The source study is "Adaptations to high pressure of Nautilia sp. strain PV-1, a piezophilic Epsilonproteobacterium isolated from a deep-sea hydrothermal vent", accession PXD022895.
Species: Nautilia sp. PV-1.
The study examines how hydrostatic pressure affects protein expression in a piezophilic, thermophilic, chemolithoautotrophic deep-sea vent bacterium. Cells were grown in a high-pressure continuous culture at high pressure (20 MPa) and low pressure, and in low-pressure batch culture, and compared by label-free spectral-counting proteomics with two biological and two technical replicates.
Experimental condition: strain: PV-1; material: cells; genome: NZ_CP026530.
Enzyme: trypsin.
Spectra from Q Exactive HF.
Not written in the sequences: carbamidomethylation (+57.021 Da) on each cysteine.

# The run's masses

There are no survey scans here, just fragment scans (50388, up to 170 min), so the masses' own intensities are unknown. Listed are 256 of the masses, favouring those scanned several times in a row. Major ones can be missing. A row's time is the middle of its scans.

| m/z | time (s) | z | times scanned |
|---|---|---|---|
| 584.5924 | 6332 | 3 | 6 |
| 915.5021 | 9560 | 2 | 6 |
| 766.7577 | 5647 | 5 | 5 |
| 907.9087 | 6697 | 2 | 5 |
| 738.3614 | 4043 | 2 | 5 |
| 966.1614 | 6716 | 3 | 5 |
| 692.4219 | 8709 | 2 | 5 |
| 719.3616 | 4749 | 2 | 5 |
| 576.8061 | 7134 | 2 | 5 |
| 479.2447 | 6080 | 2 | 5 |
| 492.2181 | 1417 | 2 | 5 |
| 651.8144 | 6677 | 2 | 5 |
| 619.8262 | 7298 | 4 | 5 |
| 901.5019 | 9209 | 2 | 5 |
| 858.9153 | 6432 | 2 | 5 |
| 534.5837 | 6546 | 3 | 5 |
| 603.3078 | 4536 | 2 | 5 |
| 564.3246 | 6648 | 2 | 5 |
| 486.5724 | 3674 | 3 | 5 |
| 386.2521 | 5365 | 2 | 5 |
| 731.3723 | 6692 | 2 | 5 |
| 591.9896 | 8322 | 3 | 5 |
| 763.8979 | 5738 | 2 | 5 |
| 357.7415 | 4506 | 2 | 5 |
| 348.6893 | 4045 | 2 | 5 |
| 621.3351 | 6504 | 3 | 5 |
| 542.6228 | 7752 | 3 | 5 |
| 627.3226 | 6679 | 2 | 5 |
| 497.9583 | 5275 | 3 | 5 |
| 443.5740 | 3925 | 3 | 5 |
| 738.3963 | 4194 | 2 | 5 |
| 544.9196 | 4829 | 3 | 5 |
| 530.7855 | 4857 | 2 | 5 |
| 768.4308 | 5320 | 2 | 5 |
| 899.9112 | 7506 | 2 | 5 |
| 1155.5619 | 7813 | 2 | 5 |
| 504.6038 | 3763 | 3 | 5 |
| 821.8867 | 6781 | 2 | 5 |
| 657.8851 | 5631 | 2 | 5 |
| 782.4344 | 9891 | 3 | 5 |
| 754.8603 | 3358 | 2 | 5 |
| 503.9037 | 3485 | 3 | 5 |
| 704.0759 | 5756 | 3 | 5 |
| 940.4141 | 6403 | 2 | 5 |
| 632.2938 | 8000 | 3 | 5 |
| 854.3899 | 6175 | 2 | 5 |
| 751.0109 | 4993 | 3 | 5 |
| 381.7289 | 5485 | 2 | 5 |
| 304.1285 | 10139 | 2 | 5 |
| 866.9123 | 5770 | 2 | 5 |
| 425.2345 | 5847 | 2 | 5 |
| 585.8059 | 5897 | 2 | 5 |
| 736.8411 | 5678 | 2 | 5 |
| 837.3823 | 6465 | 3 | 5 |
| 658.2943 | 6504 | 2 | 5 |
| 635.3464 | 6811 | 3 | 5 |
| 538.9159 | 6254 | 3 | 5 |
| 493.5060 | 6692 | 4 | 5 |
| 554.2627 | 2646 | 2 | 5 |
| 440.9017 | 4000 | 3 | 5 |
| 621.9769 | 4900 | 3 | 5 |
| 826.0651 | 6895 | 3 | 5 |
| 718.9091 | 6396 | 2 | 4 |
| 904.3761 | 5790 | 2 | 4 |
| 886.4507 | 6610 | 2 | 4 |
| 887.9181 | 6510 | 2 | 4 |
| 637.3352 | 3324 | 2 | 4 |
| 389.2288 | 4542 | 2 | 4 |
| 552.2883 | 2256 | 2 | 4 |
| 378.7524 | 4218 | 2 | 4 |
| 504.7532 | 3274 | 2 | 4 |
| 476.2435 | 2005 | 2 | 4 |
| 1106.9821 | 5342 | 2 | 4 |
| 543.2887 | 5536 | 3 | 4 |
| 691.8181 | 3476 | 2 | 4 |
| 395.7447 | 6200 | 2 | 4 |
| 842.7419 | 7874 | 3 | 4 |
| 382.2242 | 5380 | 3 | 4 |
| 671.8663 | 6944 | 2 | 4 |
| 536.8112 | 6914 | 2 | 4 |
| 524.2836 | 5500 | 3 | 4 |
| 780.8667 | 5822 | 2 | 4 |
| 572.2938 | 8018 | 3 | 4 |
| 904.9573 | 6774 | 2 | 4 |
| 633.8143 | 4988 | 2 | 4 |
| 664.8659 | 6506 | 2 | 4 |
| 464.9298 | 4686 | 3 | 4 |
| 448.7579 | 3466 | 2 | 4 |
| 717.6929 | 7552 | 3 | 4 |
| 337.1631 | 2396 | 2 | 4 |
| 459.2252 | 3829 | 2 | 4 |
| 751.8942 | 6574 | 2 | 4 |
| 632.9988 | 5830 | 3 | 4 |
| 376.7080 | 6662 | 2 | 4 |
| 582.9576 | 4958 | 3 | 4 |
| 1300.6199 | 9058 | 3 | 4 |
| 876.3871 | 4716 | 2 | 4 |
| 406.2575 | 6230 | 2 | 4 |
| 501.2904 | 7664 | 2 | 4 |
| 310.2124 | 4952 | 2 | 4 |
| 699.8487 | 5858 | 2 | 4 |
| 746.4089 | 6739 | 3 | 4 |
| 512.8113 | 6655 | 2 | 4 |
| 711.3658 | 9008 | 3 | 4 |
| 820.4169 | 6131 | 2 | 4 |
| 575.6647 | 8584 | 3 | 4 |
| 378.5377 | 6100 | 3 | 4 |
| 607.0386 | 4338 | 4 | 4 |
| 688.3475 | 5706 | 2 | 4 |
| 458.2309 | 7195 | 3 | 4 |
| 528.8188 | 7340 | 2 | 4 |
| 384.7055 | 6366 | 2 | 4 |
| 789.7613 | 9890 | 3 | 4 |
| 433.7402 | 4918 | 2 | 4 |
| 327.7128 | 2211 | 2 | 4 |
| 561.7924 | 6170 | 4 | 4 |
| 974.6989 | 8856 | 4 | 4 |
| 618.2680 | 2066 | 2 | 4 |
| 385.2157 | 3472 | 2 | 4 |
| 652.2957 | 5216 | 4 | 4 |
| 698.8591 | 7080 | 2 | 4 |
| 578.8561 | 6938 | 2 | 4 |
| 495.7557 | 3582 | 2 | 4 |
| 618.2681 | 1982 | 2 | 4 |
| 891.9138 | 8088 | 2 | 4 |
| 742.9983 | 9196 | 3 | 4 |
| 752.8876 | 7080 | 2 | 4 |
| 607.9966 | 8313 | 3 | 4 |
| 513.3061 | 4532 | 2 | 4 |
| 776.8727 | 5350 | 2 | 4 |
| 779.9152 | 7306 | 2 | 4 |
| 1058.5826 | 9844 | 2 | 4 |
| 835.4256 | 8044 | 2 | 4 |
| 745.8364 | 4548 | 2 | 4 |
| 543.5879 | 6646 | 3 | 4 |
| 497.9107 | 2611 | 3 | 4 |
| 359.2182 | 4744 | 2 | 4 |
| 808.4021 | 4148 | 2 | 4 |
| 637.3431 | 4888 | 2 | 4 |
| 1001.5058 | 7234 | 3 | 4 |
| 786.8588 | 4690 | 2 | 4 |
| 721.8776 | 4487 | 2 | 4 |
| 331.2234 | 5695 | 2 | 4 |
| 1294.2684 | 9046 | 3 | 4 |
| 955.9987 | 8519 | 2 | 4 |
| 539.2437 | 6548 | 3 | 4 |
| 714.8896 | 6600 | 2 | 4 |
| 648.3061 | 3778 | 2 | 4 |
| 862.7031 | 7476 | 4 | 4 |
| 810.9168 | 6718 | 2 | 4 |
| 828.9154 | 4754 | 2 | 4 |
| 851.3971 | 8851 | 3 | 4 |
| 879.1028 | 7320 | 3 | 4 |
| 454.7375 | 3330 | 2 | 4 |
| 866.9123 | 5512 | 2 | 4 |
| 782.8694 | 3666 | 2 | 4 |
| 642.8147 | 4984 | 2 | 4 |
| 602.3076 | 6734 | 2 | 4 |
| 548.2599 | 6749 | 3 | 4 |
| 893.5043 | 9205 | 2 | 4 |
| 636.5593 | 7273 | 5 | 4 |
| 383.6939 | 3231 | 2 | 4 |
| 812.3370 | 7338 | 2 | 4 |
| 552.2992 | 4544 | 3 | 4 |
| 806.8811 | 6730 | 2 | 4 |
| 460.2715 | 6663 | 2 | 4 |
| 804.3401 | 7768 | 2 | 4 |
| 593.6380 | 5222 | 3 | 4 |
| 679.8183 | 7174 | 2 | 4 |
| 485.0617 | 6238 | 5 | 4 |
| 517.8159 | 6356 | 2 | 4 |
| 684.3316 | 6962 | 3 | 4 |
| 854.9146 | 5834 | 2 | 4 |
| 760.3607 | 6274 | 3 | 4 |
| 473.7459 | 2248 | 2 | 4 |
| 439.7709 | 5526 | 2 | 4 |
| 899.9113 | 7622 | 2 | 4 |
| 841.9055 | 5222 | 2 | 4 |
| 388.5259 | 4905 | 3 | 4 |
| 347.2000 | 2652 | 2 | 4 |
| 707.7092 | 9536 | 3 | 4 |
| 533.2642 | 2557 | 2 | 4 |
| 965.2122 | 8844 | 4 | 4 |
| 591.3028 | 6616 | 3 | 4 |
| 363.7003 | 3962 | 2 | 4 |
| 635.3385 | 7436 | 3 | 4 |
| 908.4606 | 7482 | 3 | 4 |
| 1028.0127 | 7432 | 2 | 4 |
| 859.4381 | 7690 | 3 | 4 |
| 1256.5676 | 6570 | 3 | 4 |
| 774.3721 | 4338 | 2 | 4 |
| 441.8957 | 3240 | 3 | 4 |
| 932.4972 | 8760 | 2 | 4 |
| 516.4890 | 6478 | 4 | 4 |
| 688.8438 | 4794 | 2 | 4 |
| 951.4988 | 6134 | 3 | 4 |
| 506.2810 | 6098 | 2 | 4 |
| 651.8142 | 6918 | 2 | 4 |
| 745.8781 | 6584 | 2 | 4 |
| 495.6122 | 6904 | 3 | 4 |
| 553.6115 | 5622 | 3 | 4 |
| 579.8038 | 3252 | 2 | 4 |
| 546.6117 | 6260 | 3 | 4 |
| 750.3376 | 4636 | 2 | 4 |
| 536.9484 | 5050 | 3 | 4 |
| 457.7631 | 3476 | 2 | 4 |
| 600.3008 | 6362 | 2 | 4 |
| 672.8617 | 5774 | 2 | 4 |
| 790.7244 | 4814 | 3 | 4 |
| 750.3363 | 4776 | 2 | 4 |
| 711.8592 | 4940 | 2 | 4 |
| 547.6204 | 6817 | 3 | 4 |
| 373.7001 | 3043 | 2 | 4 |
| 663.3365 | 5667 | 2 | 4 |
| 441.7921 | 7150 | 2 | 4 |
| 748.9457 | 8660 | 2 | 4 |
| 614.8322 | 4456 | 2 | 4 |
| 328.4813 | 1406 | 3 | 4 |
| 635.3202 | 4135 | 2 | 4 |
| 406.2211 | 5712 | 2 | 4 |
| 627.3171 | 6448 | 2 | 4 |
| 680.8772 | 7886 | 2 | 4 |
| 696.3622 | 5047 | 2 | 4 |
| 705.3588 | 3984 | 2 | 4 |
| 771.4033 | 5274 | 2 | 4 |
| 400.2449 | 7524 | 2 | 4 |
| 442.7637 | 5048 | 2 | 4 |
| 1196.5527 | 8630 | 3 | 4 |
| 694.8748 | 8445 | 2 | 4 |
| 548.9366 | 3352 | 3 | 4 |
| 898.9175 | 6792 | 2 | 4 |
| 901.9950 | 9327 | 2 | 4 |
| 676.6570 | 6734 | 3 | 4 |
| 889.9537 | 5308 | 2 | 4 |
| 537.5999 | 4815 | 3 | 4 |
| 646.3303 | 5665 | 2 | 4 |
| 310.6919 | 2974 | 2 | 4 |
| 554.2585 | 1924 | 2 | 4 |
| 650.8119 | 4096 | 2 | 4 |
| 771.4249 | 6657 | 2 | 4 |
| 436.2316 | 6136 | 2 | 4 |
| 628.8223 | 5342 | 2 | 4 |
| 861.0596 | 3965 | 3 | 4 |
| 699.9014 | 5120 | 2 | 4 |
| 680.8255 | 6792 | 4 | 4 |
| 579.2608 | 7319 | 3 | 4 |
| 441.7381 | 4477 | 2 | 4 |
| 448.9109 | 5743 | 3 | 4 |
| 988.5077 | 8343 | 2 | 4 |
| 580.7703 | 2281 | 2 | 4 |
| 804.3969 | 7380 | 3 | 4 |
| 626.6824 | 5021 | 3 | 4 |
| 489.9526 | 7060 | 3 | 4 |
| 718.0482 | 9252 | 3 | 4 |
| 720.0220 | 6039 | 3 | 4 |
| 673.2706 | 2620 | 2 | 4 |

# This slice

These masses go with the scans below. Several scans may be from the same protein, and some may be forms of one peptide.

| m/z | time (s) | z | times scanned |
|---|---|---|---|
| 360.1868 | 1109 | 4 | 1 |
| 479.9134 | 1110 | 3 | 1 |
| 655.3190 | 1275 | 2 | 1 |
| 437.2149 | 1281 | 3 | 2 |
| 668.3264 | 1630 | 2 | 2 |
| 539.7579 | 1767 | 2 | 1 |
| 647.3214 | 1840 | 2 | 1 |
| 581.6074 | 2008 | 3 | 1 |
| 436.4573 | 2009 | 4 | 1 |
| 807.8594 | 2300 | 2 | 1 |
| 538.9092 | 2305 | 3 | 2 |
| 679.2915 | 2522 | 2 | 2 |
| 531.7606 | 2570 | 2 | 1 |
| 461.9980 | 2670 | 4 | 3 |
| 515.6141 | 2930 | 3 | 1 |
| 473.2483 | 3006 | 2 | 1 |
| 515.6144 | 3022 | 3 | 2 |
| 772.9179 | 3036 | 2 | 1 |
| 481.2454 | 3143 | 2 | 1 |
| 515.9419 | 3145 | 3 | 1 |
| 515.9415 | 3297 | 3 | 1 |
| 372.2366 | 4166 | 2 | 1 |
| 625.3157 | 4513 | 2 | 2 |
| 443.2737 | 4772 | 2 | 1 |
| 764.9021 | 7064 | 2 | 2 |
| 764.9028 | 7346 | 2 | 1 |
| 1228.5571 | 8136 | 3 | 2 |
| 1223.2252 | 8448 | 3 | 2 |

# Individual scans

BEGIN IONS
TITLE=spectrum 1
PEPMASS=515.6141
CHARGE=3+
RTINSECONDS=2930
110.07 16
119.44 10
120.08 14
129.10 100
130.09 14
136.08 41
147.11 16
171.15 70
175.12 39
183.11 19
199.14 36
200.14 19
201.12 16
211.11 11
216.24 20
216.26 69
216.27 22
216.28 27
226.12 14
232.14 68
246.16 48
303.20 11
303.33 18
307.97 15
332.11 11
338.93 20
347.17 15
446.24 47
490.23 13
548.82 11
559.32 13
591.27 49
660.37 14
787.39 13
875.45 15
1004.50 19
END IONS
Peptide candidates:
- VVVDKENTTIVDGR - secure
Protein: Chaperonin GroEL (groEL, B9L698, Nautilia profundicola)
What each peak is:
a2: 171.15
y1: 175.12
b2: 199.14
y2: 232.14
y3: 347.17
y4: 446.24
y5: 559.32
y6: 660.37
y8: 875.45
y9: 1004.50

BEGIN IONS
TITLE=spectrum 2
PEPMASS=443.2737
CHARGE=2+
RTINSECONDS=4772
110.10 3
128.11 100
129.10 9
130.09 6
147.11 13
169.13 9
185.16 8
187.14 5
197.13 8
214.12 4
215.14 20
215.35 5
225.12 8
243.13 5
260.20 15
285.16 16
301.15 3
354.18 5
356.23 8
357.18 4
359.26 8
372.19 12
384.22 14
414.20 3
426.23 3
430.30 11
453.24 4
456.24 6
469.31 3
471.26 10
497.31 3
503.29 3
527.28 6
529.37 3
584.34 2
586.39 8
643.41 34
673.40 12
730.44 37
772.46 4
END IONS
Peptide candidates:
- [Acetyl]-LSGGVAVIK - probable
Protein: Chaperonin GroEL (groEL, B9L698, Nautilia profundicola)
What each peak is:
a1: 128.11
y1-H2O: 129.10
y1-NH3: 130.09
y1: 147.11
GGV internal: 214.12
a2: 215.14
b2-H2O: 225.12
b2: 243.13
y2: 260.20
GGVA internal: 285.16
SGGV internal: 301.15
b4: 357.18
y3: 359.26
y4: 430.30
b5: 456.24
b6: 527.28
y5: 529.37
y6: 586.39
y7: 643.41
y8: 730.44

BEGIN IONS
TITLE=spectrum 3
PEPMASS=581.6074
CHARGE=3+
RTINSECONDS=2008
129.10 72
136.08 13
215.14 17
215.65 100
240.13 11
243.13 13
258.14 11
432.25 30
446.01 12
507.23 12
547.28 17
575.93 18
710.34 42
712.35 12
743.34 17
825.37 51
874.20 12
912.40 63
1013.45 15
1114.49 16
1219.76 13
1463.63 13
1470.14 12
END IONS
Peptide candidates:
- KEIEETTSDYDREK - secure
Protein: Chaperonin GroEL (groEL, B9L698, Nautilia profundicola)
What each peak is:
y1-H2O: 129.10
imm Y: 136.08
EI-CO internal: 215.14
b2-H2O: 240.13
EI internal: 243.13
b2: 258.14
y3: 432.25
y8^2+: 507.23
y4: 547.28
prec-NH3^3+: 575.93
y5: 710.34
b6-H2O: 712.35
y12^2+: 743.34
y6: 825.37
y7: 912.40
y8: 1013.45
y9: 1114.49

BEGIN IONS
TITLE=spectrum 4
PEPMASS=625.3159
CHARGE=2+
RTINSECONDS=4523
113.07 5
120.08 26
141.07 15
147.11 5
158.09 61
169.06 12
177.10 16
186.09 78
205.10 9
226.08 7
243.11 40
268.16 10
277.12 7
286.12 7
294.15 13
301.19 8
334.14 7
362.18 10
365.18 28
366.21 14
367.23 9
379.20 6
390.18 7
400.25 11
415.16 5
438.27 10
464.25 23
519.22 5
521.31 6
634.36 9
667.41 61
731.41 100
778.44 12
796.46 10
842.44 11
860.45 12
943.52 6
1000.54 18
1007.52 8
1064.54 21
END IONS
Peptide candidates:
- NAGFEPGIVAM[Oxidation]K - secure
Protein: Chaperonin GroEL (groEL, B9L698, Nautilia profundicola)
What each peak is:
imm F: 120.08
y1: 147.11
a2: 158.09
b2-NH3: 169.06
GF-CO internal: 177.10
b2: 186.09
GF internal: 205.10
b3-NH3: 226.08
b3: 243.11
PGI internal: 268.16
y2-NH3: 277.12
y2: 294.15
y3-CH4SO: 301.19
GFE internal: 334.14
a4: 362.18
y3: 365.18
y7^2+: 366.21
PGIV internal: 367.23
b4: 390.18
y4-CH4SO: 400.25
PGIVA internal: 438.27
y4: 464.25
b5: 519.22
y6: 634.36
y7-CH4SO: 667.41
y7: 731.41
y8-CH4SO: 796.46
y8-H2O: 842.44
y8: 860.45
y9-CH4SO: 943.52
y10-CH4SO: 1000.54
y9: 1007.52
y10: 1064.54

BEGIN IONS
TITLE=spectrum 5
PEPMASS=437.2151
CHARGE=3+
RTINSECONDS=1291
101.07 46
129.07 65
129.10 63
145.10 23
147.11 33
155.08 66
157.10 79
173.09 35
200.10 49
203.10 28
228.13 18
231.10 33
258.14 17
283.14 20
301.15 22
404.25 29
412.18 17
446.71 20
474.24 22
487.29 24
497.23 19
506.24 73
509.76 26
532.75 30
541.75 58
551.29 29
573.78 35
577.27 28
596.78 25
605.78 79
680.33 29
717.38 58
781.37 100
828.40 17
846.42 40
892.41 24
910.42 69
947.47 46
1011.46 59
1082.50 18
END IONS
Peptide candidates:
- VGAATETEM[Oxidation]KEK - secure
Protein: Chaperonin GroEL (groEL, B9L698, Nautilia profundicola)
What each peak is:
GA-CO internal: 101.07
GA internal: 129.07
a2: 129.10
AT-CO internal: 145.10
y1: 147.11
AT-H2O internal: 155.08
b2: 157.10
AT internal: 173.09
GAA internal: 200.10
TE-CO internal: 203.10
b3: 228.13
TE internal: 231.10
y2-H2O: 258.14
GAAT internal: 301.15
y3: 404.25
y7-H2O^2+: 446.71
y8-CH4SO^2+: 474.24
y4-CH4SO: 487.29
y8-H2O^2+: 497.23
y8^2+: 506.24
y9-CH4SO^2+: 509.76
y9-H2O^2+: 532.75
y9^2+: 541.75
y4: 551.29
y11-CH4SO^2+: 573.78
y10^2+: 577.27
y11-H2O^2+: 596.78
y11^2+: 605.78
y5: 680.33
y6-CH4SO: 717.38
y6: 781.37
y7-CH4SO: 846.42
y7-H2O: 892.41
y7: 910.42
y8-CH4SO: 947.47
y8: 1011.46
y9: 1082.50

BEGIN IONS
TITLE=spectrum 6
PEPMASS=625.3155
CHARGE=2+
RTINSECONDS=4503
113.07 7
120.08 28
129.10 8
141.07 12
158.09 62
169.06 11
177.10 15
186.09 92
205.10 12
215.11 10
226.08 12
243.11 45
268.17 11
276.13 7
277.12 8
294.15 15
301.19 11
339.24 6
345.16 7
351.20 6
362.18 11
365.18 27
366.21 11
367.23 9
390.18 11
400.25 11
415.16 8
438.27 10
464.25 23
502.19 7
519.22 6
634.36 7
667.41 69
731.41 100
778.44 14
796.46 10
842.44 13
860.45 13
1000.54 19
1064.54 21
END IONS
The same precursor as scan 4 and at about the same time. The peaks in common include scan 4's y2, y3, y4, y6, y7, y7^2+, y8 and y10.
Peptide candidates:
- NAGFEPGIVAM[Oxidation]K - secure
Protein: Chaperonin GroEL (groEL, B9L698, Nautilia profundicola)
What each peak is:
imm F: 120.08
y1-H2O: 129.10
a2: 158.09
b2-NH3: 169.06
GF-CO internal: 177.10
b2: 186.09
GF internal: 205.10
b3-NH3: 226.08
b3: 243.11
PGI internal: 268.17
AGF internal: 276.13
y2-NH3: 277.12
y2: 294.15
y3-CH4SO: 301.19
a4: 362.18
y3: 365.18
y7^2+: 366.21
PGIV internal: 367.23
b4: 390.18
y4-CH4SO: 400.25
PGIVA internal: 438.27
y4: 464.25
b5-NH3: 502.19
b5: 519.22
y6: 634.36
y7-CH4SO: 667.41
y7: 731.41
y8-CH4SO: 796.46
y8-H2O: 842.44
y8: 860.45
y10-CH4SO: 1000.54
y10: 1064.54

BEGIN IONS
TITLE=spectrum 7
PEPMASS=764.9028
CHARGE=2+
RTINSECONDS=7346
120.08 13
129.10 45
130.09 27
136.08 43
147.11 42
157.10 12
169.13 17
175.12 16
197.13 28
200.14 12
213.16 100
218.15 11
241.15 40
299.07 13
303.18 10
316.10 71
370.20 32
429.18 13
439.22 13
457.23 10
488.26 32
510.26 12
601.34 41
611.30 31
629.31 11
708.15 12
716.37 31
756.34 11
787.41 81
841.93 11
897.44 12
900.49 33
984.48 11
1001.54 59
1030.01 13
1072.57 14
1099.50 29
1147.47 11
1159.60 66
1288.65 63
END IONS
Peptide candidates:
- [Delta:H(2)C(2)]-TLESATLADLGQAGR - favoured
Protein: Chaperonin GroEL (groEL, B9L698, Nautilia profundicola), if the peptide is right
What each peak is:
y1: 175.12
a2: 213.16
b2: 241.15
y3: 303.18
b3: 370.20
b4-H2O: 439.22
b4: 457.23
y5: 488.26
b5-H2O: 510.26
y6: 601.34
b6-H2O: 611.30
b6: 629.31
y7: 716.37
y8: 787.41
y9: 900.49
y10: 1001.54
y11: 1072.57
y12: 1159.60
y13: 1288.65

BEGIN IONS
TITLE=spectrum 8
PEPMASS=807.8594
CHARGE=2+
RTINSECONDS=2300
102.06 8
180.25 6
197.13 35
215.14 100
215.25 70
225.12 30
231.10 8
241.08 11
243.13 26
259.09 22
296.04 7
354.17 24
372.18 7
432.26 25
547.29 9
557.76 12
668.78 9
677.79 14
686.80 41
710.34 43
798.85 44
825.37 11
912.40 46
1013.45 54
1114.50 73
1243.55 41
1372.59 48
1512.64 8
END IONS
Compared with scan 3, the neutral mass is about 128.10 Da lighter. Shared peaks include scan 3's y3, y4, y5, y6, y7, y8 and y9.
Peptide candidates:
- EIEETTSDYDREK - secure
Protein: Chaperonin GroEL (groEL, B9L698, Nautilia profundicola)
What each peak is:
a1: 102.06
a2: 215.14
b2-H2O: 225.12
ET internal: 231.10
EE-H2O internal: 241.08
b2: 243.13
EE internal: 259.09
b3-H2O: 354.17
b3: 372.18
y3: 432.26
y4: 547.29
y9^2+: 557.76
y11-H2O^2+: 677.79
y11^2+: 686.80
y5: 710.34
prec-H2O^2+: 798.85
y6: 825.37
y7: 912.40
y8: 1013.45
y9: 1114.50
y10: 1243.55
y11: 1372.59

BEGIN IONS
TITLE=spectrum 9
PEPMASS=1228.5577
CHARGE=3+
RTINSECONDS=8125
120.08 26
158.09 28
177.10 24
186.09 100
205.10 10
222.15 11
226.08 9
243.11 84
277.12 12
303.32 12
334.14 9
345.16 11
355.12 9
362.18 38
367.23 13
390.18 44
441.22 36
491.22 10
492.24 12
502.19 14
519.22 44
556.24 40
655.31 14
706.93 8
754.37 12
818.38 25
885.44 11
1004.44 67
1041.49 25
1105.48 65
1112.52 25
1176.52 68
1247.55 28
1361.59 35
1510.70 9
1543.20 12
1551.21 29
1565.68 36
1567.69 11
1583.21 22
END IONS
Relative to scan 4, the neutral mass is about 2434.03 Da heavier. Recurring here: scan 4's b2, b3, b4 and b5. Moved by the same mass, divided by the ion's charge: that scan's y7^2+ to 1583.21 (y29^2+ here).
Peptide candidates:
- NAGFEPGIVAM[Oxidation]KVEEADENTGFNAATGEYVDM[Oxidation]FK - probable
Protein: Chaperonin GroEL (groEL, B9L698, Nautilia profundicola)
What each peak is:
imm F: 120.08
a2: 158.09
GF-CO internal: 177.10
b2: 186.09
GF internal: 205.10
b3-NH3: 226.08
b3: 243.11
FE internal: 277.12
GFE internal: 334.14
a4: 362.18
PGIV internal: 367.23
b4: 390.18
y3: 441.22
a5: 491.22
y4-CH4SO: 492.24
b5-NH3: 502.19
b5: 519.22
y4: 556.24
y5: 655.31
y6-CH4SO: 754.37
y6: 818.38
b9: 885.44
y8: 1004.44
y9-CH4SO: 1041.49
y9: 1105.48
y10-CH4SO: 1112.52
y10: 1176.52
y11: 1247.55
y12: 1361.59
y29-CH4SO^2+: 1551.21
y14: 1565.68
y29^2+: 1583.21

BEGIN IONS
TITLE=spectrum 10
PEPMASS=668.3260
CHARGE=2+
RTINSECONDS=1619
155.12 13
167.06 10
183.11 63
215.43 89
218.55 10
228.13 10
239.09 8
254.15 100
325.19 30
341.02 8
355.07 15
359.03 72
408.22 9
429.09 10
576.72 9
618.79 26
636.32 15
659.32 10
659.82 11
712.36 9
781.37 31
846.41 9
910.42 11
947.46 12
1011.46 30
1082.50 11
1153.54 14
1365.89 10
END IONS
Peptide candidates: unknown

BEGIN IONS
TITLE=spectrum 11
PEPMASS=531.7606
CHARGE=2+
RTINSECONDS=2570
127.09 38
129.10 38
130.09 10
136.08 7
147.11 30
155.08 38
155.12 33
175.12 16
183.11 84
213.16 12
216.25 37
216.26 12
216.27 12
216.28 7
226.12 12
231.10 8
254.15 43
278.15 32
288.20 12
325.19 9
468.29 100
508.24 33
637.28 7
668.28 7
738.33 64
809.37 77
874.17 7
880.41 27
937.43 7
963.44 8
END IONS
Peptide candidates:
- [Delta:H(2)C(2)]-VGAATETEMK - probable
Protein: Chaperonin GroEL (groEL, B9L698, Nautilia profundicola)
What each peak is:
y1-H2O: 129.10
y1-NH3: 130.09
y1: 147.11
a2: 155.12
b2: 183.11
TE internal: 231.10
b3: 254.15
y2: 278.15
b4: 325.19
y4: 508.24
y5: 637.28
y6: 738.33
y7: 809.37
y8: 880.41
y9: 937.43

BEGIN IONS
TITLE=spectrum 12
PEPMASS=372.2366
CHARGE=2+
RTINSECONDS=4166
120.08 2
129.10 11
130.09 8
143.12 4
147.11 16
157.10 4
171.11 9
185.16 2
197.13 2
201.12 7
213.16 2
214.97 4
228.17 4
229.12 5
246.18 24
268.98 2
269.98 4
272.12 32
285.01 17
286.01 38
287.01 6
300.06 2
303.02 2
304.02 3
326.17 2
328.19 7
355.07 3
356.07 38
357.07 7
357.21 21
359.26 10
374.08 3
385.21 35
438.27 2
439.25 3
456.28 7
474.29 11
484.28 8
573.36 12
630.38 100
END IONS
Peptide candidates:
- IGVDIVK - secure
Protein: Chaperonin GroEL (groEL, B9L698, Nautilia profundicola)
What each peak is:
y1-H2O: 129.10
y1-NH3: 130.09
a2: 143.12
y1: 147.11
GV internal: 157.10
b2: 171.11
IV-CO internal: 185.16
DI-CO internal: 201.12
IV internal: 213.16
y2-H2O: 228.17
DI internal: 229.12
y2: 246.18
GVD internal: 272.12
VDI internal: 328.19
a4: 357.21
y3: 359.26
b4: 385.21
y4-H2O: 456.28
y4: 474.29
y5: 573.36
y6: 630.38

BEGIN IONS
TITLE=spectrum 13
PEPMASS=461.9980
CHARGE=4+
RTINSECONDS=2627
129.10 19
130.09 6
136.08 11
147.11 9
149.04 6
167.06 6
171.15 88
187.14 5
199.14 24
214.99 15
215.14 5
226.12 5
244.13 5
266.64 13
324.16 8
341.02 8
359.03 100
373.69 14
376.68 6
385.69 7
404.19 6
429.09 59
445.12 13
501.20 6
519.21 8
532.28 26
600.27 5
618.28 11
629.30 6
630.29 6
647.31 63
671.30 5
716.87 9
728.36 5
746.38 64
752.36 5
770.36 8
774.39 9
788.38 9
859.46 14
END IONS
Against scan 1, this peptide measures about 300.14 Da heavier. The peaks in common include that scan's b2. Moved by the same mass: that scan's y2 to 532.28 (y5 here), y3 to 647.31 (y6 here), y4 to 746.38 (y7 here), y5 to 859.46 (y8 here).
Peptide candidates:
- VVVDKENTTIVDGRGDK - secure
Protein: Chaperonin GroEL (groEL, B9L698, Nautilia profundicola)
What each peak is:
y1-H2O: 129.10
y1-NH3: 130.09
y1: 147.11
a2: 171.15
TI-CO internal: 187.14
b2: 199.14
TI internal: 215.14
y2-H2O: 244.13
y5^2+: 266.64
y6^2+: 324.16
y7^2+: 373.69
y5: 532.28
y6-H2O: 629.30
y6-NH3: 630.29
y6: 647.31
y13^2+: 716.87
y7-H2O: 728.36
y7: 746.38
y14^2+: 774.39
y8: 859.46

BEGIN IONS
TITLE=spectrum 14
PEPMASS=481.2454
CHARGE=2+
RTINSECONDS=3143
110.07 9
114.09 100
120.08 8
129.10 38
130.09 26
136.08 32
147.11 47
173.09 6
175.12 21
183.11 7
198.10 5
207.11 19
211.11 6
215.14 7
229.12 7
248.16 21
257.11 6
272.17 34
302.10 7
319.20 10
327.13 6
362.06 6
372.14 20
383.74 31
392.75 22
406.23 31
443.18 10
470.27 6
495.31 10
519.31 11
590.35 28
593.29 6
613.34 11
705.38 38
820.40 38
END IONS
Peptide candidates:
- [Acetyl]-VDDALSATK - probable
Protein: Chaperonin GroEL (groEL, B9L698, Nautilia profundicola)
What each peak is:
a1: 114.09
y1-H2O: 129.10
y1-NH3: 130.09
y1: 147.11
AT internal: 173.09
a2: 229.12
y2: 248.16
b2: 257.11
DDA internal: 302.10
y3: 319.20
b3: 372.14
y4: 406.23
b4: 443.18
y5: 519.31
y6: 590.35
y7: 705.38
y8: 820.40

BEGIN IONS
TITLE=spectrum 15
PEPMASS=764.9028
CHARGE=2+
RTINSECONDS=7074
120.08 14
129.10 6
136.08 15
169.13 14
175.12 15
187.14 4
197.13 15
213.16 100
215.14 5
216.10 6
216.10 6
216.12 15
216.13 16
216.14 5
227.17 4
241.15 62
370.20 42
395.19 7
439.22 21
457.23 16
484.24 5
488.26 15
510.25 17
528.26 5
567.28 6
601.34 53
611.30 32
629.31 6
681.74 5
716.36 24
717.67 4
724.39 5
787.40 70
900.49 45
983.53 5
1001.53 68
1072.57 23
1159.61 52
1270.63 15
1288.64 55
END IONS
Peptide candidates:
- [Delta:H(2)C(2)]-TLESATLADLGQAGR - favoured
Protein: Chaperonin GroEL (groEL, B9L698, Nautilia profundicola), if the peptide is right
What each peak is:
y1: 175.12
TL-CO internal: 187.14
TL-H2O internal: 197.13
a2: 213.16
TL internal: 215.14
b2: 241.15
b3: 370.20
b4-H2O: 439.22
b4: 457.23
y5: 488.26
b5-H2O: 510.25
b5: 528.26
y6: 601.34
b6-H2O: 611.30
b6: 629.31
y7: 716.36
b7-H2O: 724.39
y8: 787.40
y9: 900.49
y10-H2O: 983.53
y10: 1001.53
y11: 1072.57
y12: 1159.61
y13-H2O: 1270.63
y13: 1288.64

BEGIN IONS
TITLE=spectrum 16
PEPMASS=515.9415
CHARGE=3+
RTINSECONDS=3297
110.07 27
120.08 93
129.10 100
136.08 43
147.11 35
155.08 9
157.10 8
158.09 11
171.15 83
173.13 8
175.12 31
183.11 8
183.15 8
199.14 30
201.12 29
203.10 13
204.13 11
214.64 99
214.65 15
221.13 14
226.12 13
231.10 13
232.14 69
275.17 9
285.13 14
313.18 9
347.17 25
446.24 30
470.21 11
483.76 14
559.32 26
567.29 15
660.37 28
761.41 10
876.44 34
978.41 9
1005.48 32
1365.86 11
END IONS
Compared with scan 1, the neutral mass is about 0.98 Da heavier. Shared peaks include that scan's b2, y1, y2, y3, y4, y5 and y6. Moved by the same mass: scan 1's y8 to 876.44, y9 to 1005.48.
Peptide candidates:
- VVVDKEN[Deamidated]TTIVDGR - secure
Protein: Chaperonin GroEL (groEL, B9L698, Nautilia profundicola)
What each peak is:
y1-NH3: 158.09
a2: 171.15
y1: 175.12
b2: 199.14
TT internal: 203.10
y2: 232.14
y3: 347.17
y4: 446.24
y5: 559.32
y10^2+: 567.29
y6: 660.37
y7: 761.41
y8: 876.44
y9: 1005.48

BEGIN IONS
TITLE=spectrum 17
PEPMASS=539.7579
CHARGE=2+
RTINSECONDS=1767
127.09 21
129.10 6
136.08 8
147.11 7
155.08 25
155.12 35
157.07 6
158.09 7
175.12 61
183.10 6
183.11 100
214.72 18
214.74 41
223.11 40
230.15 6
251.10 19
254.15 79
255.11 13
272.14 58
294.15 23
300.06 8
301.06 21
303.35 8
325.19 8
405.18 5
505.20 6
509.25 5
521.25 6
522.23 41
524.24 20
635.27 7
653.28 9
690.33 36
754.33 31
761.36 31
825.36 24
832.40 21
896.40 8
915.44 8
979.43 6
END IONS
Compared with scan 11, the neutral mass is about 15.99 Da heavier. Shared peaks include scan 11's b2, b3, b4 and y1. Shifted by that mass: that scan's y2 to 294.15, y4 to 524.24, y5 to 653.28, y6 to 754.33, y7 to 825.36.
Peptide candidates:
- [Delta:H(2)C(2)]-VGAATETEM[Oxidation]K - probable
Protein: Chaperonin GroEL (groEL, B9L698, Nautilia profundicola)
What each peak is:
y1-H2O: 129.10
y1: 147.11
a2: 155.12
b2: 183.11
y2-CH4SO: 230.15
b3: 254.15
y2: 294.15
b4: 325.19
y3-H2O: 405.18
y4: 524.24
y5-H2O: 635.27
y5: 653.28
y6-CH4SO: 690.33
y6: 754.33
y7-CH4SO: 761.36
y7: 825.36
y8-CH4SO: 832.40
y8: 896.40

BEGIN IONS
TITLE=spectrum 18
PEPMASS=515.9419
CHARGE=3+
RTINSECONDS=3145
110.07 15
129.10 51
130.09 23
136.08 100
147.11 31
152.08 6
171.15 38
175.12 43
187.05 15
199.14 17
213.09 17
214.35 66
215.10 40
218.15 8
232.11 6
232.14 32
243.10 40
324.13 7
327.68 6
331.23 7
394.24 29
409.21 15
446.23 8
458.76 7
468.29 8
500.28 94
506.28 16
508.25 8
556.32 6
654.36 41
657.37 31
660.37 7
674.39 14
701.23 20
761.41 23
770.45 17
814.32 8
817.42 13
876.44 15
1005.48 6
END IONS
The same precursor as scan 16, but 3 min earlier. Shared peaks include scan 16's b2, y1, y2, y4, y6, y7, y8 and y9.
Peptide candidates:
- VVVDKEN[Deamidated]TTIVDGR - secure
Protein: Chaperonin GroEL (groEL, B9L698, Nautilia profundicola)
What each peak is:
a2: 171.15
y1: 175.12
b2: 199.14
y2: 232.14
y4: 446.23
y6: 660.37
y7: 761.41
y8: 876.44
y9: 1005.48

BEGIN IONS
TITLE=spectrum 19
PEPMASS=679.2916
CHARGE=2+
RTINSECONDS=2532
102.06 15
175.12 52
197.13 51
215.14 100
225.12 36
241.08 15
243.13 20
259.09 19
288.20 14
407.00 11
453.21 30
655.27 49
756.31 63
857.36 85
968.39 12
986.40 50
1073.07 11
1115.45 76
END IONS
Compared with scan 8, the neutral mass is about 257.14 Da lighter. Recurring here: scan 8's b2. Moved by the same mass: that scan's y3 to 175.12 (y1 here), y5 to 453.21 (y3 here), y7 to 655.27 (y5 here), y8 to 756.31 (y6 here), y9 to 857.36 (y7 here).
Peptide candidates:
- EIEETTSDYDR - secure
Protein: Chaperonin GroEL (groEL, B9L698, Nautilia profundicola)
What each peak is:
a1: 102.06
y1: 175.12
a2: 215.14
b2-H2O: 225.12
EE-H2O internal: 241.08
b2: 243.13
EE internal: 259.09
y3: 453.21
y5: 655.27
y6: 756.31
y7: 857.36
y8-H2O: 968.39
y8: 986.40
y9: 1115.45

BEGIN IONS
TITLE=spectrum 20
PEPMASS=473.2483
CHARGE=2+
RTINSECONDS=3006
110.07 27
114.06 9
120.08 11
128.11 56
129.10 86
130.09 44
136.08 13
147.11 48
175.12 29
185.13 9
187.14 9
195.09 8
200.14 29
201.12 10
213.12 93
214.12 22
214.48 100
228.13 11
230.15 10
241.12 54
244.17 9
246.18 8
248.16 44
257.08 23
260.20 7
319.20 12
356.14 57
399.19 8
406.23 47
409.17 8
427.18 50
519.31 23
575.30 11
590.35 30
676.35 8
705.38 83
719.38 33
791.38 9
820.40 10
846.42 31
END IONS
Compared with scan 14, the neutral mass is about 15.99 Da lighter. Recurring here: scan 14's y1, y2, y3, y4, y5, y6, y7 and y8. Moved by the same mass: that scan's b2 to 241.12, b3 to 356.14, b4 to 427.18.
Peptide candidates:
- [Delta:H(2)C(2)]-VDDALSATK - probable
Protein: Chaperonin GroEL (groEL, B9L698, Nautilia profundicola)
What each peak is:
y1-H2O: 129.10
y1-NH3: 130.09
y1: 147.11
AL internal: 185.13
LS internal: 201.12
a2: 213.12
y2-H2O: 230.15
b2: 241.12
y2: 248.16
y3: 319.20
b3: 356.14
a4: 399.19
y4: 406.23
b4-H2O: 409.17
b4: 427.18
y5: 519.31
y6: 590.35
y7: 705.38
y8: 820.40

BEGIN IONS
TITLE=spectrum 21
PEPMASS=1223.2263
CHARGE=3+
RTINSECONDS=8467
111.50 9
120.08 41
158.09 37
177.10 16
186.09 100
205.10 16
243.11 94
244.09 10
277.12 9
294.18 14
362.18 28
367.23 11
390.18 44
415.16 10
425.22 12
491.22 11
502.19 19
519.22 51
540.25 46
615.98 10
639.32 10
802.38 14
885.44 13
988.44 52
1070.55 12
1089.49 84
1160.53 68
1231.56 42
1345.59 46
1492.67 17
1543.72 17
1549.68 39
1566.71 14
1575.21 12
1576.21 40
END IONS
Against scan 9, the neutral mass is about 15.99 Da lighter. Shared peaks include that scan's b2, b3, b4, b5 and b9. Shifted by that mass: that scan's y3 to 425.22, y4 to 540.25, y5 to 639.32, y6 to 802.38, y8 to 988.44.
Peptide candidates:
- NAGFEPGIVAM[Oxidation]KVEEADENTGFNAATGEYVDMFK - secure
Protein: Chaperonin GroEL (groEL, B9L698, Nautilia profundicola)
What each peak is:
imm F: 120.08
a2: 158.09
GF-CO internal: 177.10
b2: 186.09
GF internal: 205.10
b3: 243.11
EN internal: 244.09
FE internal: 277.12
y2: 294.18
a4: 362.18
PGIV internal: 367.23
b4: 390.18
y3: 425.22
a5: 491.22
b5-NH3: 502.19
b5: 519.22
y4: 540.25
y5: 639.32
y6: 802.38
b9: 885.44
y8: 988.44
y9: 1089.49
y10: 1160.53
y11: 1231.56
y12: 1345.59
y13: 1492.67
y14: 1549.68
y29-NH3^2+: 1566.71
y29^2+: 1575.21

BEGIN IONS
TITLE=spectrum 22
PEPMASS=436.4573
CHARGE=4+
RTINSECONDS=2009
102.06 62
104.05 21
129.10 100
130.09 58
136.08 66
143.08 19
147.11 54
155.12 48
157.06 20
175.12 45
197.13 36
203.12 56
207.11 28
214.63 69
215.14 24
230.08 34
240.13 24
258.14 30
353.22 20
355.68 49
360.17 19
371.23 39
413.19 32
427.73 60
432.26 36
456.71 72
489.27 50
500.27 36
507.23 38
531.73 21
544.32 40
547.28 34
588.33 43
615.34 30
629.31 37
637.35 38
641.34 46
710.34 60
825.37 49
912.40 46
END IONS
The same neutral mass as scan 3, at another charge and at about the same time. Shared peaks include scan 3's b2, y3, y4, y5, y6, y7 and y8^2+.
Peptide candidates:
- KEIEETTSDYDREK - secure
Protein: Chaperonin GroEL (groEL, B9L698, Nautilia profundicola)
What each peak is:
imm E: 102.06
y1-H2O: 129.10
y1-NH3: 130.09
imm Y: 136.08
y1: 147.11
b2-H2O: 240.13
b2: 258.14
b3-H2O: 353.22
y5^2+: 355.68
b3: 371.23
y6^2+: 413.19
y3: 432.26
y7^2+: 456.71
b4: 500.27
y8^2+: 507.23
y4: 547.28
b5: 629.31
y5: 710.34
y6: 825.37
y7: 912.40

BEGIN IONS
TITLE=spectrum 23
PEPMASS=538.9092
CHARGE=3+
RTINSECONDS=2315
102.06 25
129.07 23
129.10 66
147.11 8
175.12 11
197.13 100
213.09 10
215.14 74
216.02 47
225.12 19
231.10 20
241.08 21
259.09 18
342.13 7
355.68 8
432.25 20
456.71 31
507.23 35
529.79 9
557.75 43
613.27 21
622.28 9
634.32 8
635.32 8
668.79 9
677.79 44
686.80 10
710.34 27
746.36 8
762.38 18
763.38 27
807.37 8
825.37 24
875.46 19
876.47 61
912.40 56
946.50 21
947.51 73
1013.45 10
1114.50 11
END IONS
The same neutral mass as scan 8, in a different charge state and at about the same time. The peaks in common include that scan's y3, y5, y6, y7, y8, y9, y9^2+ and y11^2+.
Peptide candidates:
- EIEETTSDYDREK - secure
Protein: Chaperonin GroEL (groEL, B9L698, Nautilia profundicola)
What each peak is:
a1: 102.06
y1-H2O: 129.10
y1: 147.11
ET-H2O internal: 213.09
a2: 215.14
b2-H2O: 225.12
ET internal: 231.10
EE-H2O internal: 241.08
EE internal: 259.09
y5^2+: 355.68
y3: 432.25
y7^2+: 456.71
y8^2+: 507.23
y9^2+: 557.75
y10-H2O^2+: 613.27
y10^2+: 622.28
y11-H2O^2+: 677.79
y11^2+: 686.80
y5: 710.34
y6-H2O: 807.37
y6: 825.37
y7: 912.40
y8: 1013.45
y9: 1114.50

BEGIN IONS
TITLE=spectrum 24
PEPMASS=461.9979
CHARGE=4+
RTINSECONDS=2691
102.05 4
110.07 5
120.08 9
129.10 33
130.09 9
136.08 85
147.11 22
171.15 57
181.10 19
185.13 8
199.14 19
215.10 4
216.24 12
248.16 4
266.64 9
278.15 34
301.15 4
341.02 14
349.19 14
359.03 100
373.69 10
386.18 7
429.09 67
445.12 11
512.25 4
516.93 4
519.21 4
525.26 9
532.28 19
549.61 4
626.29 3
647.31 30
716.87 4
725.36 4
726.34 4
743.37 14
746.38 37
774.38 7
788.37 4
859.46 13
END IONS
Same precursor as scan 13. Recurring here: scan 13's y5, y5^2+, y6, y7, y7^2+, y8, y13^2+ and y14^2+.
Peptide candidates:
- VVVDKENTTIVDGRGDK - secure
Protein: Chaperonin GroEL (groEL, B9L698, Nautilia profundicola)
What each peak is:
imm E: 102.05
y1-H2O: 129.10
y1-NH3: 130.09
y1: 147.11
a2: 171.15
b2: 199.14
y5^2+: 266.64
y3-H2O: 301.15
y7^2+: 373.69
DGRG internal: 386.18
y5: 532.28
y15^3+: 549.61
y6: 647.31
y13^2+: 716.87
y7: 746.38
y14^2+: 774.38
y8: 859.46

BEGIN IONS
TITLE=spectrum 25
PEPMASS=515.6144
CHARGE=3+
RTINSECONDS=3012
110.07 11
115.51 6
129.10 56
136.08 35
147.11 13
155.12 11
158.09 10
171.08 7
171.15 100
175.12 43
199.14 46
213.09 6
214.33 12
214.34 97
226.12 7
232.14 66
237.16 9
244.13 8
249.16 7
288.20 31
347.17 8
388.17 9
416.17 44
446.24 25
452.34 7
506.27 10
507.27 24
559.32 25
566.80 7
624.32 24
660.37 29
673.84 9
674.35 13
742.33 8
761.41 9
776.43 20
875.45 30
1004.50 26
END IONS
Same precursor as scan 1. The peaks in common include that scan's y1, y2, y3, y4, y5, y6, y8 and y9.
Peptide candidates:
- VVVDKENTTIVDGR - secure
Protein: Chaperonin GroEL (groEL, B9L698, Nautilia profundicola)
What each peak is:
y1-NH3: 158.09
a2: 171.15
y1: 175.12
b2: 199.14
y2: 232.14
DK internal: 244.13
y3: 347.17
y4: 446.24
y5: 559.32
y10^2+: 566.80
y11^2+: 624.32
y6: 660.37
y12^2+: 673.84
y12^2+ 13C: 674.35
y7: 761.41
y8: 875.45
y9: 1004.50

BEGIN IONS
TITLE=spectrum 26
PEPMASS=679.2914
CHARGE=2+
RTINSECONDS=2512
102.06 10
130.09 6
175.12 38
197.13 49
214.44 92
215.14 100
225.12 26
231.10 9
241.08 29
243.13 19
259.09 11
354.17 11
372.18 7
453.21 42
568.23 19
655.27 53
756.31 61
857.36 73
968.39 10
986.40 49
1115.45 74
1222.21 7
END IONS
The same precursor as scan 19 and at about the same time. Recurring here: scan 19's b2, y1, y3, y5, y6, y7, y8 and y9.
Peptide candidates:
- EIEETTSDYDR - secure
Protein: Chaperonin GroEL (groEL, B9L698, Nautilia profundicola)
What each peak is:
a1: 102.06
y1: 175.12
a2: 215.14
b2-H2O: 225.12
ET internal: 231.10
EE-H2O internal: 241.08
b2: 243.13
EE internal: 259.09
b3-H2O: 354.17
b3: 372.18
y3: 453.21
y4: 568.23
y5: 655.27
y6: 756.31
y7: 857.36
y8-H2O: 968.39
y8: 986.40
y9: 1115.45

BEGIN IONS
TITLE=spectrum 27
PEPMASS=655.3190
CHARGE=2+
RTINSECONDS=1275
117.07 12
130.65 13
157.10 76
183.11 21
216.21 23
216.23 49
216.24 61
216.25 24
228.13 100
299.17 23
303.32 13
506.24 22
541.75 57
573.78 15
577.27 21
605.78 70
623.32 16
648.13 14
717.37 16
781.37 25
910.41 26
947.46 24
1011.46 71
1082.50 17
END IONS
Same neutral mass as scan 5, at another charge and at about the same time. The peaks in common include that scan's y6, y7, y8, y8^2+, y9, y9^2+, y10^2+ and y11^2+.
Peptide candidates:
- VGAATETEM[Oxidation]KEK - secure
Protein: Chaperonin GroEL (groEL, B9L698, Nautilia profundicola)
What each peak is:
b2: 157.10
b3: 228.13
b4: 299.17
y8^2+: 506.24
y9^2+: 541.75
y11-CH4SO^2+: 573.78
y10^2+: 577.27
y11^2+: 605.78
prec-CH4SO^2+: 623.32
y6-CH4SO: 717.37
y6: 781.37
y7: 910.41
y8-CH4SO: 947.46
y8: 1011.46
y9: 1082.50

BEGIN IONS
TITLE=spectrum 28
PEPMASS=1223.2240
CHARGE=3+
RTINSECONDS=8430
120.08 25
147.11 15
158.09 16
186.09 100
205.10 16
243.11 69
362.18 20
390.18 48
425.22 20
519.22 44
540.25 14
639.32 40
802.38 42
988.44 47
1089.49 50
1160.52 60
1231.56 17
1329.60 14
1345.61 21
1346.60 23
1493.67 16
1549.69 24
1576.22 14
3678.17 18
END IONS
Same precursor as scan 21. The peaks in common include that scan's y5, y6, y8, y9, y10, y11, y12 and y14.
Peptide candidates:
- NAGFEPGIVAM[Oxidation]KVEEADENTGFNAATGEYVDMFK - probable
Protein: Chaperonin GroEL (groEL, B9L698, Nautilia profundicola)
What each peak is:
imm F: 120.08
y1: 147.11
a2: 158.09
b2: 186.09
GF internal: 205.10
b3: 243.11
a4: 362.18
b4: 390.18
y3: 425.22
b5: 519.22
y4: 540.25
y5: 639.32
y6: 802.38
y8: 988.44
y9: 1089.49
y10: 1160.52
y11: 1231.56
y12: 1345.61
y14: 1549.69

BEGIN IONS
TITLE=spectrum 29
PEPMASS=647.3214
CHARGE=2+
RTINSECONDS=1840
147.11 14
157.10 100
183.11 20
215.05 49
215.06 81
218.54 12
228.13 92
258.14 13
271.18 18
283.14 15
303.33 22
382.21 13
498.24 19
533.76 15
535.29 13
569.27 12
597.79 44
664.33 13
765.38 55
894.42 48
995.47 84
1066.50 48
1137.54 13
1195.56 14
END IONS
Against scan 27, the neutral mass is about 16.00 Da lighter. Recurring here: that scan's b2 and b3. Shifted by that mass, divided by the ion's charge: that scan's y6 to 765.38, y7 to 894.42, y8 to 995.47, y8^2+ to 498.24, y9 to 1066.50.
Peptide candidates:
- VGAATETEMKEK - secure
Protein: Chaperonin GroEL (groEL, B9L698, Nautilia profundicola)
What each peak is:
y1: 147.11
b2: 157.10
b3: 228.13
y2-H2O: 258.14
b5-H2O: 382.21
y8^2+: 498.24
y9^2+: 533.76
y4: 535.29
y10^2+: 569.27
y11^2+: 597.79
y5: 664.33
y6: 765.38
y7: 894.42
y8: 995.47
y9: 1066.50
y10: 1137.54

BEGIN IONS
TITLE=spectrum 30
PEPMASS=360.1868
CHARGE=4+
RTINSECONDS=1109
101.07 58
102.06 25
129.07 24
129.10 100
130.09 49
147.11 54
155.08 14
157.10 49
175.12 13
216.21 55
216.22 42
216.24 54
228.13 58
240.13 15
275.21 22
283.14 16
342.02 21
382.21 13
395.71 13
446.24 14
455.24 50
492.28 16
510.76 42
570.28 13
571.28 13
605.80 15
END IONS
Compared with scan 5, the neutral mass is about 128.09 Da heavier. Recurring here: scan 5's b2, b3 and y1. Shifted by that mass, divided by the ion's charge: that scan's y8^2+ to 570.28 (y9^2+ here), y9^2+ to 605.80 (y10^2+ here).
Peptide candidates:
- VGAATETEM[Oxidation]KEKK - secure
Protein: Chaperonin GroEL (groEL, B9L698, Nautilia profundicola)
What each peak is:
GA-CO internal: 101.07
imm E: 102.06
GA internal: 129.07
a2: 129.10
y1-NH3: 130.09
y1: 147.11
b2: 157.10
b3: 228.13
y2: 275.21
b5-H2O: 382.21
y6-H2O^2+: 395.71
y7-H2O^2+: 446.24
y7^2+: 455.24
y8-H2O^2+: 510.76
y9^2+: 570.28
y10^2+: 605.80

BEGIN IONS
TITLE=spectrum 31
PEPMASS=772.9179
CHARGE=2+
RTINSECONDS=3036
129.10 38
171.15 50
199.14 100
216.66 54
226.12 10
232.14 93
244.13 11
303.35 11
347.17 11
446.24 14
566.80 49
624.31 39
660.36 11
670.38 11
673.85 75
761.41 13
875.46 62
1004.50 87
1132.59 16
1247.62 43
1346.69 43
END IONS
Same neutral mass as scan 25, in a different charge state and at about the same time. The peaks in common include that scan's y4, y6, y7, y8, y9, y10^2+, y11^2+ and y12^2+.
Peptide candidates:
- VVVDKENTTIVDGR - secure
Protein: Chaperonin GroEL (groEL, B9L698, Nautilia profundicola)
What each peak is:
a2: 171.15
b2: 199.14
y2: 232.14
DK internal: 244.13
y3: 347.17
y4: 446.24
y10^2+: 566.80
y11^2+: 624.31
y6: 660.36
b6: 670.38
y12^2+: 673.85
y7: 761.41
y8: 875.46
y9: 1004.50
y10: 1132.59
y11: 1247.62
y12: 1346.69

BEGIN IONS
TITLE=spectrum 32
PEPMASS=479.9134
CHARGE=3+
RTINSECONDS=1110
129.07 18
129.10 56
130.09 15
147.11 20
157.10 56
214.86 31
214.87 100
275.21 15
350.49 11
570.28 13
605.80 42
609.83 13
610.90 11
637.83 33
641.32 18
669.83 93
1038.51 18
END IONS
The same neutral mass as scan 30, at another charge and at about the same time. The peaks in common include that scan's b2, y1, y2, y9^2+ and y10^2+.
Peptide candidates:
- VGAATETEM[Oxidation]KEKK - secure
Protein: Chaperonin GroEL (groEL, B9L698, Nautilia profundicola)
What each peak is:
GA internal: 129.07
a2: 129.10
y1-NH3: 130.09
y1: 147.11
b2: 157.10
y2: 275.21
y9^2+: 570.28
y10^2+: 605.80
y12-CH4SO^2+: 637.83
y11^2+: 641.32
y12^2+: 669.83
y8: 1038.51

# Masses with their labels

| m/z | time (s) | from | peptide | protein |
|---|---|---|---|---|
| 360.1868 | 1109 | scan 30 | VGAATETEM[Oxidation]KEKK | groEL |
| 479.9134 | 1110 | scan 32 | VGAATETEM[Oxidation]KEKK | groEL |
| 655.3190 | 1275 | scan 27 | VGAATETEM[Oxidation]KEK | groEL |
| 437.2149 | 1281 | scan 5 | VGAATETEM[Oxidation]KEK | groEL |
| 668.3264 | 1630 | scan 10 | unlabelled | - |
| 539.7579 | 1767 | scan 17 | [Delta:H(2)C(2)]-VGAATETEM[Oxidation]K | groEL |
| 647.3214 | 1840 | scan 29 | VGAATETEMKEK | groEL |
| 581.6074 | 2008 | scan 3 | KEIEETTSDYDREK | groEL |
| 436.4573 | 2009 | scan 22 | KEIEETTSDYDREK | groEL |
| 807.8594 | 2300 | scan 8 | EIEETTSDYDREK | groEL |
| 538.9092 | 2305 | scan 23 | EIEETTSDYDREK | groEL |
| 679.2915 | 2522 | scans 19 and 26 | EIEETTSDYDR | groEL |
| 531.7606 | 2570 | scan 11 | [Delta:H(2)C(2)]-VGAATETEMK | groEL |
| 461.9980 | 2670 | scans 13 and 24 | VVVDKENTTIVDGRGDK | groEL |
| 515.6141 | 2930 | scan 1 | VVVDKENTTIVDGR | groEL |
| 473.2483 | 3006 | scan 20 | [Delta:H(2)C(2)]-VDDALSATK | groEL |
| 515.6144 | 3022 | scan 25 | VVVDKENTTIVDGR | groEL |
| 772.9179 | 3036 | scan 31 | VVVDKENTTIVDGR | groEL |
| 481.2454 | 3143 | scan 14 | [Acetyl]-VDDALSATK | groEL |
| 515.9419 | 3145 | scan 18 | VVVDKEN[Deamidated]TTIVDGR | groEL |
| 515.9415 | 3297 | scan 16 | VVVDKEN[Deamidated]TTIVDGR | groEL |
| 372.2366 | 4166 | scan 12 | IGVDIVK | groEL |
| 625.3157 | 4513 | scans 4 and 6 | NAGFEPGIVAM[Oxidation]K | groEL |
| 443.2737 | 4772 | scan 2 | [Acetyl]-LSGGVAVIK | groEL |
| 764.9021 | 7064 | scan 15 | [Delta:H(2)C(2)]-TLESATLADLGQAGR (uncertain) | groEL, if the peptide is right |
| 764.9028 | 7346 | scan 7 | [Delta:H(2)C(2)]-TLESATLADLGQAGR (uncertain) | groEL, if the peptide is right |
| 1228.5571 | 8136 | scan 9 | NAGFEPGIVAM[Oxidation]KVEEADENTGFNAATGEYVDM[Oxidation]FK | groEL |
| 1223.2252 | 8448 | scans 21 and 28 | NAGFEPGIVAM[Oxidation]KVEEADENTGFNAATGEYVDMFK | groEL |

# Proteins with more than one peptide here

- Scans 1, 2, 3, 4, 5, 6, 8, 9, 11, 12, 13, 14, 16, 17, 18, 19, 20, 21, 22, 23, 24, 25, 26, 27, 28, 29, 30, 31 and 32: 13 peptides of Chaperonin GroEL (groEL, B9L698, Nautilia profundicola). These scans cover residues 324-340, 352-365, 373-394, 397-405, 438-444 and 457-490 of its 545 residues. Scans 7 and 15 may belong here too.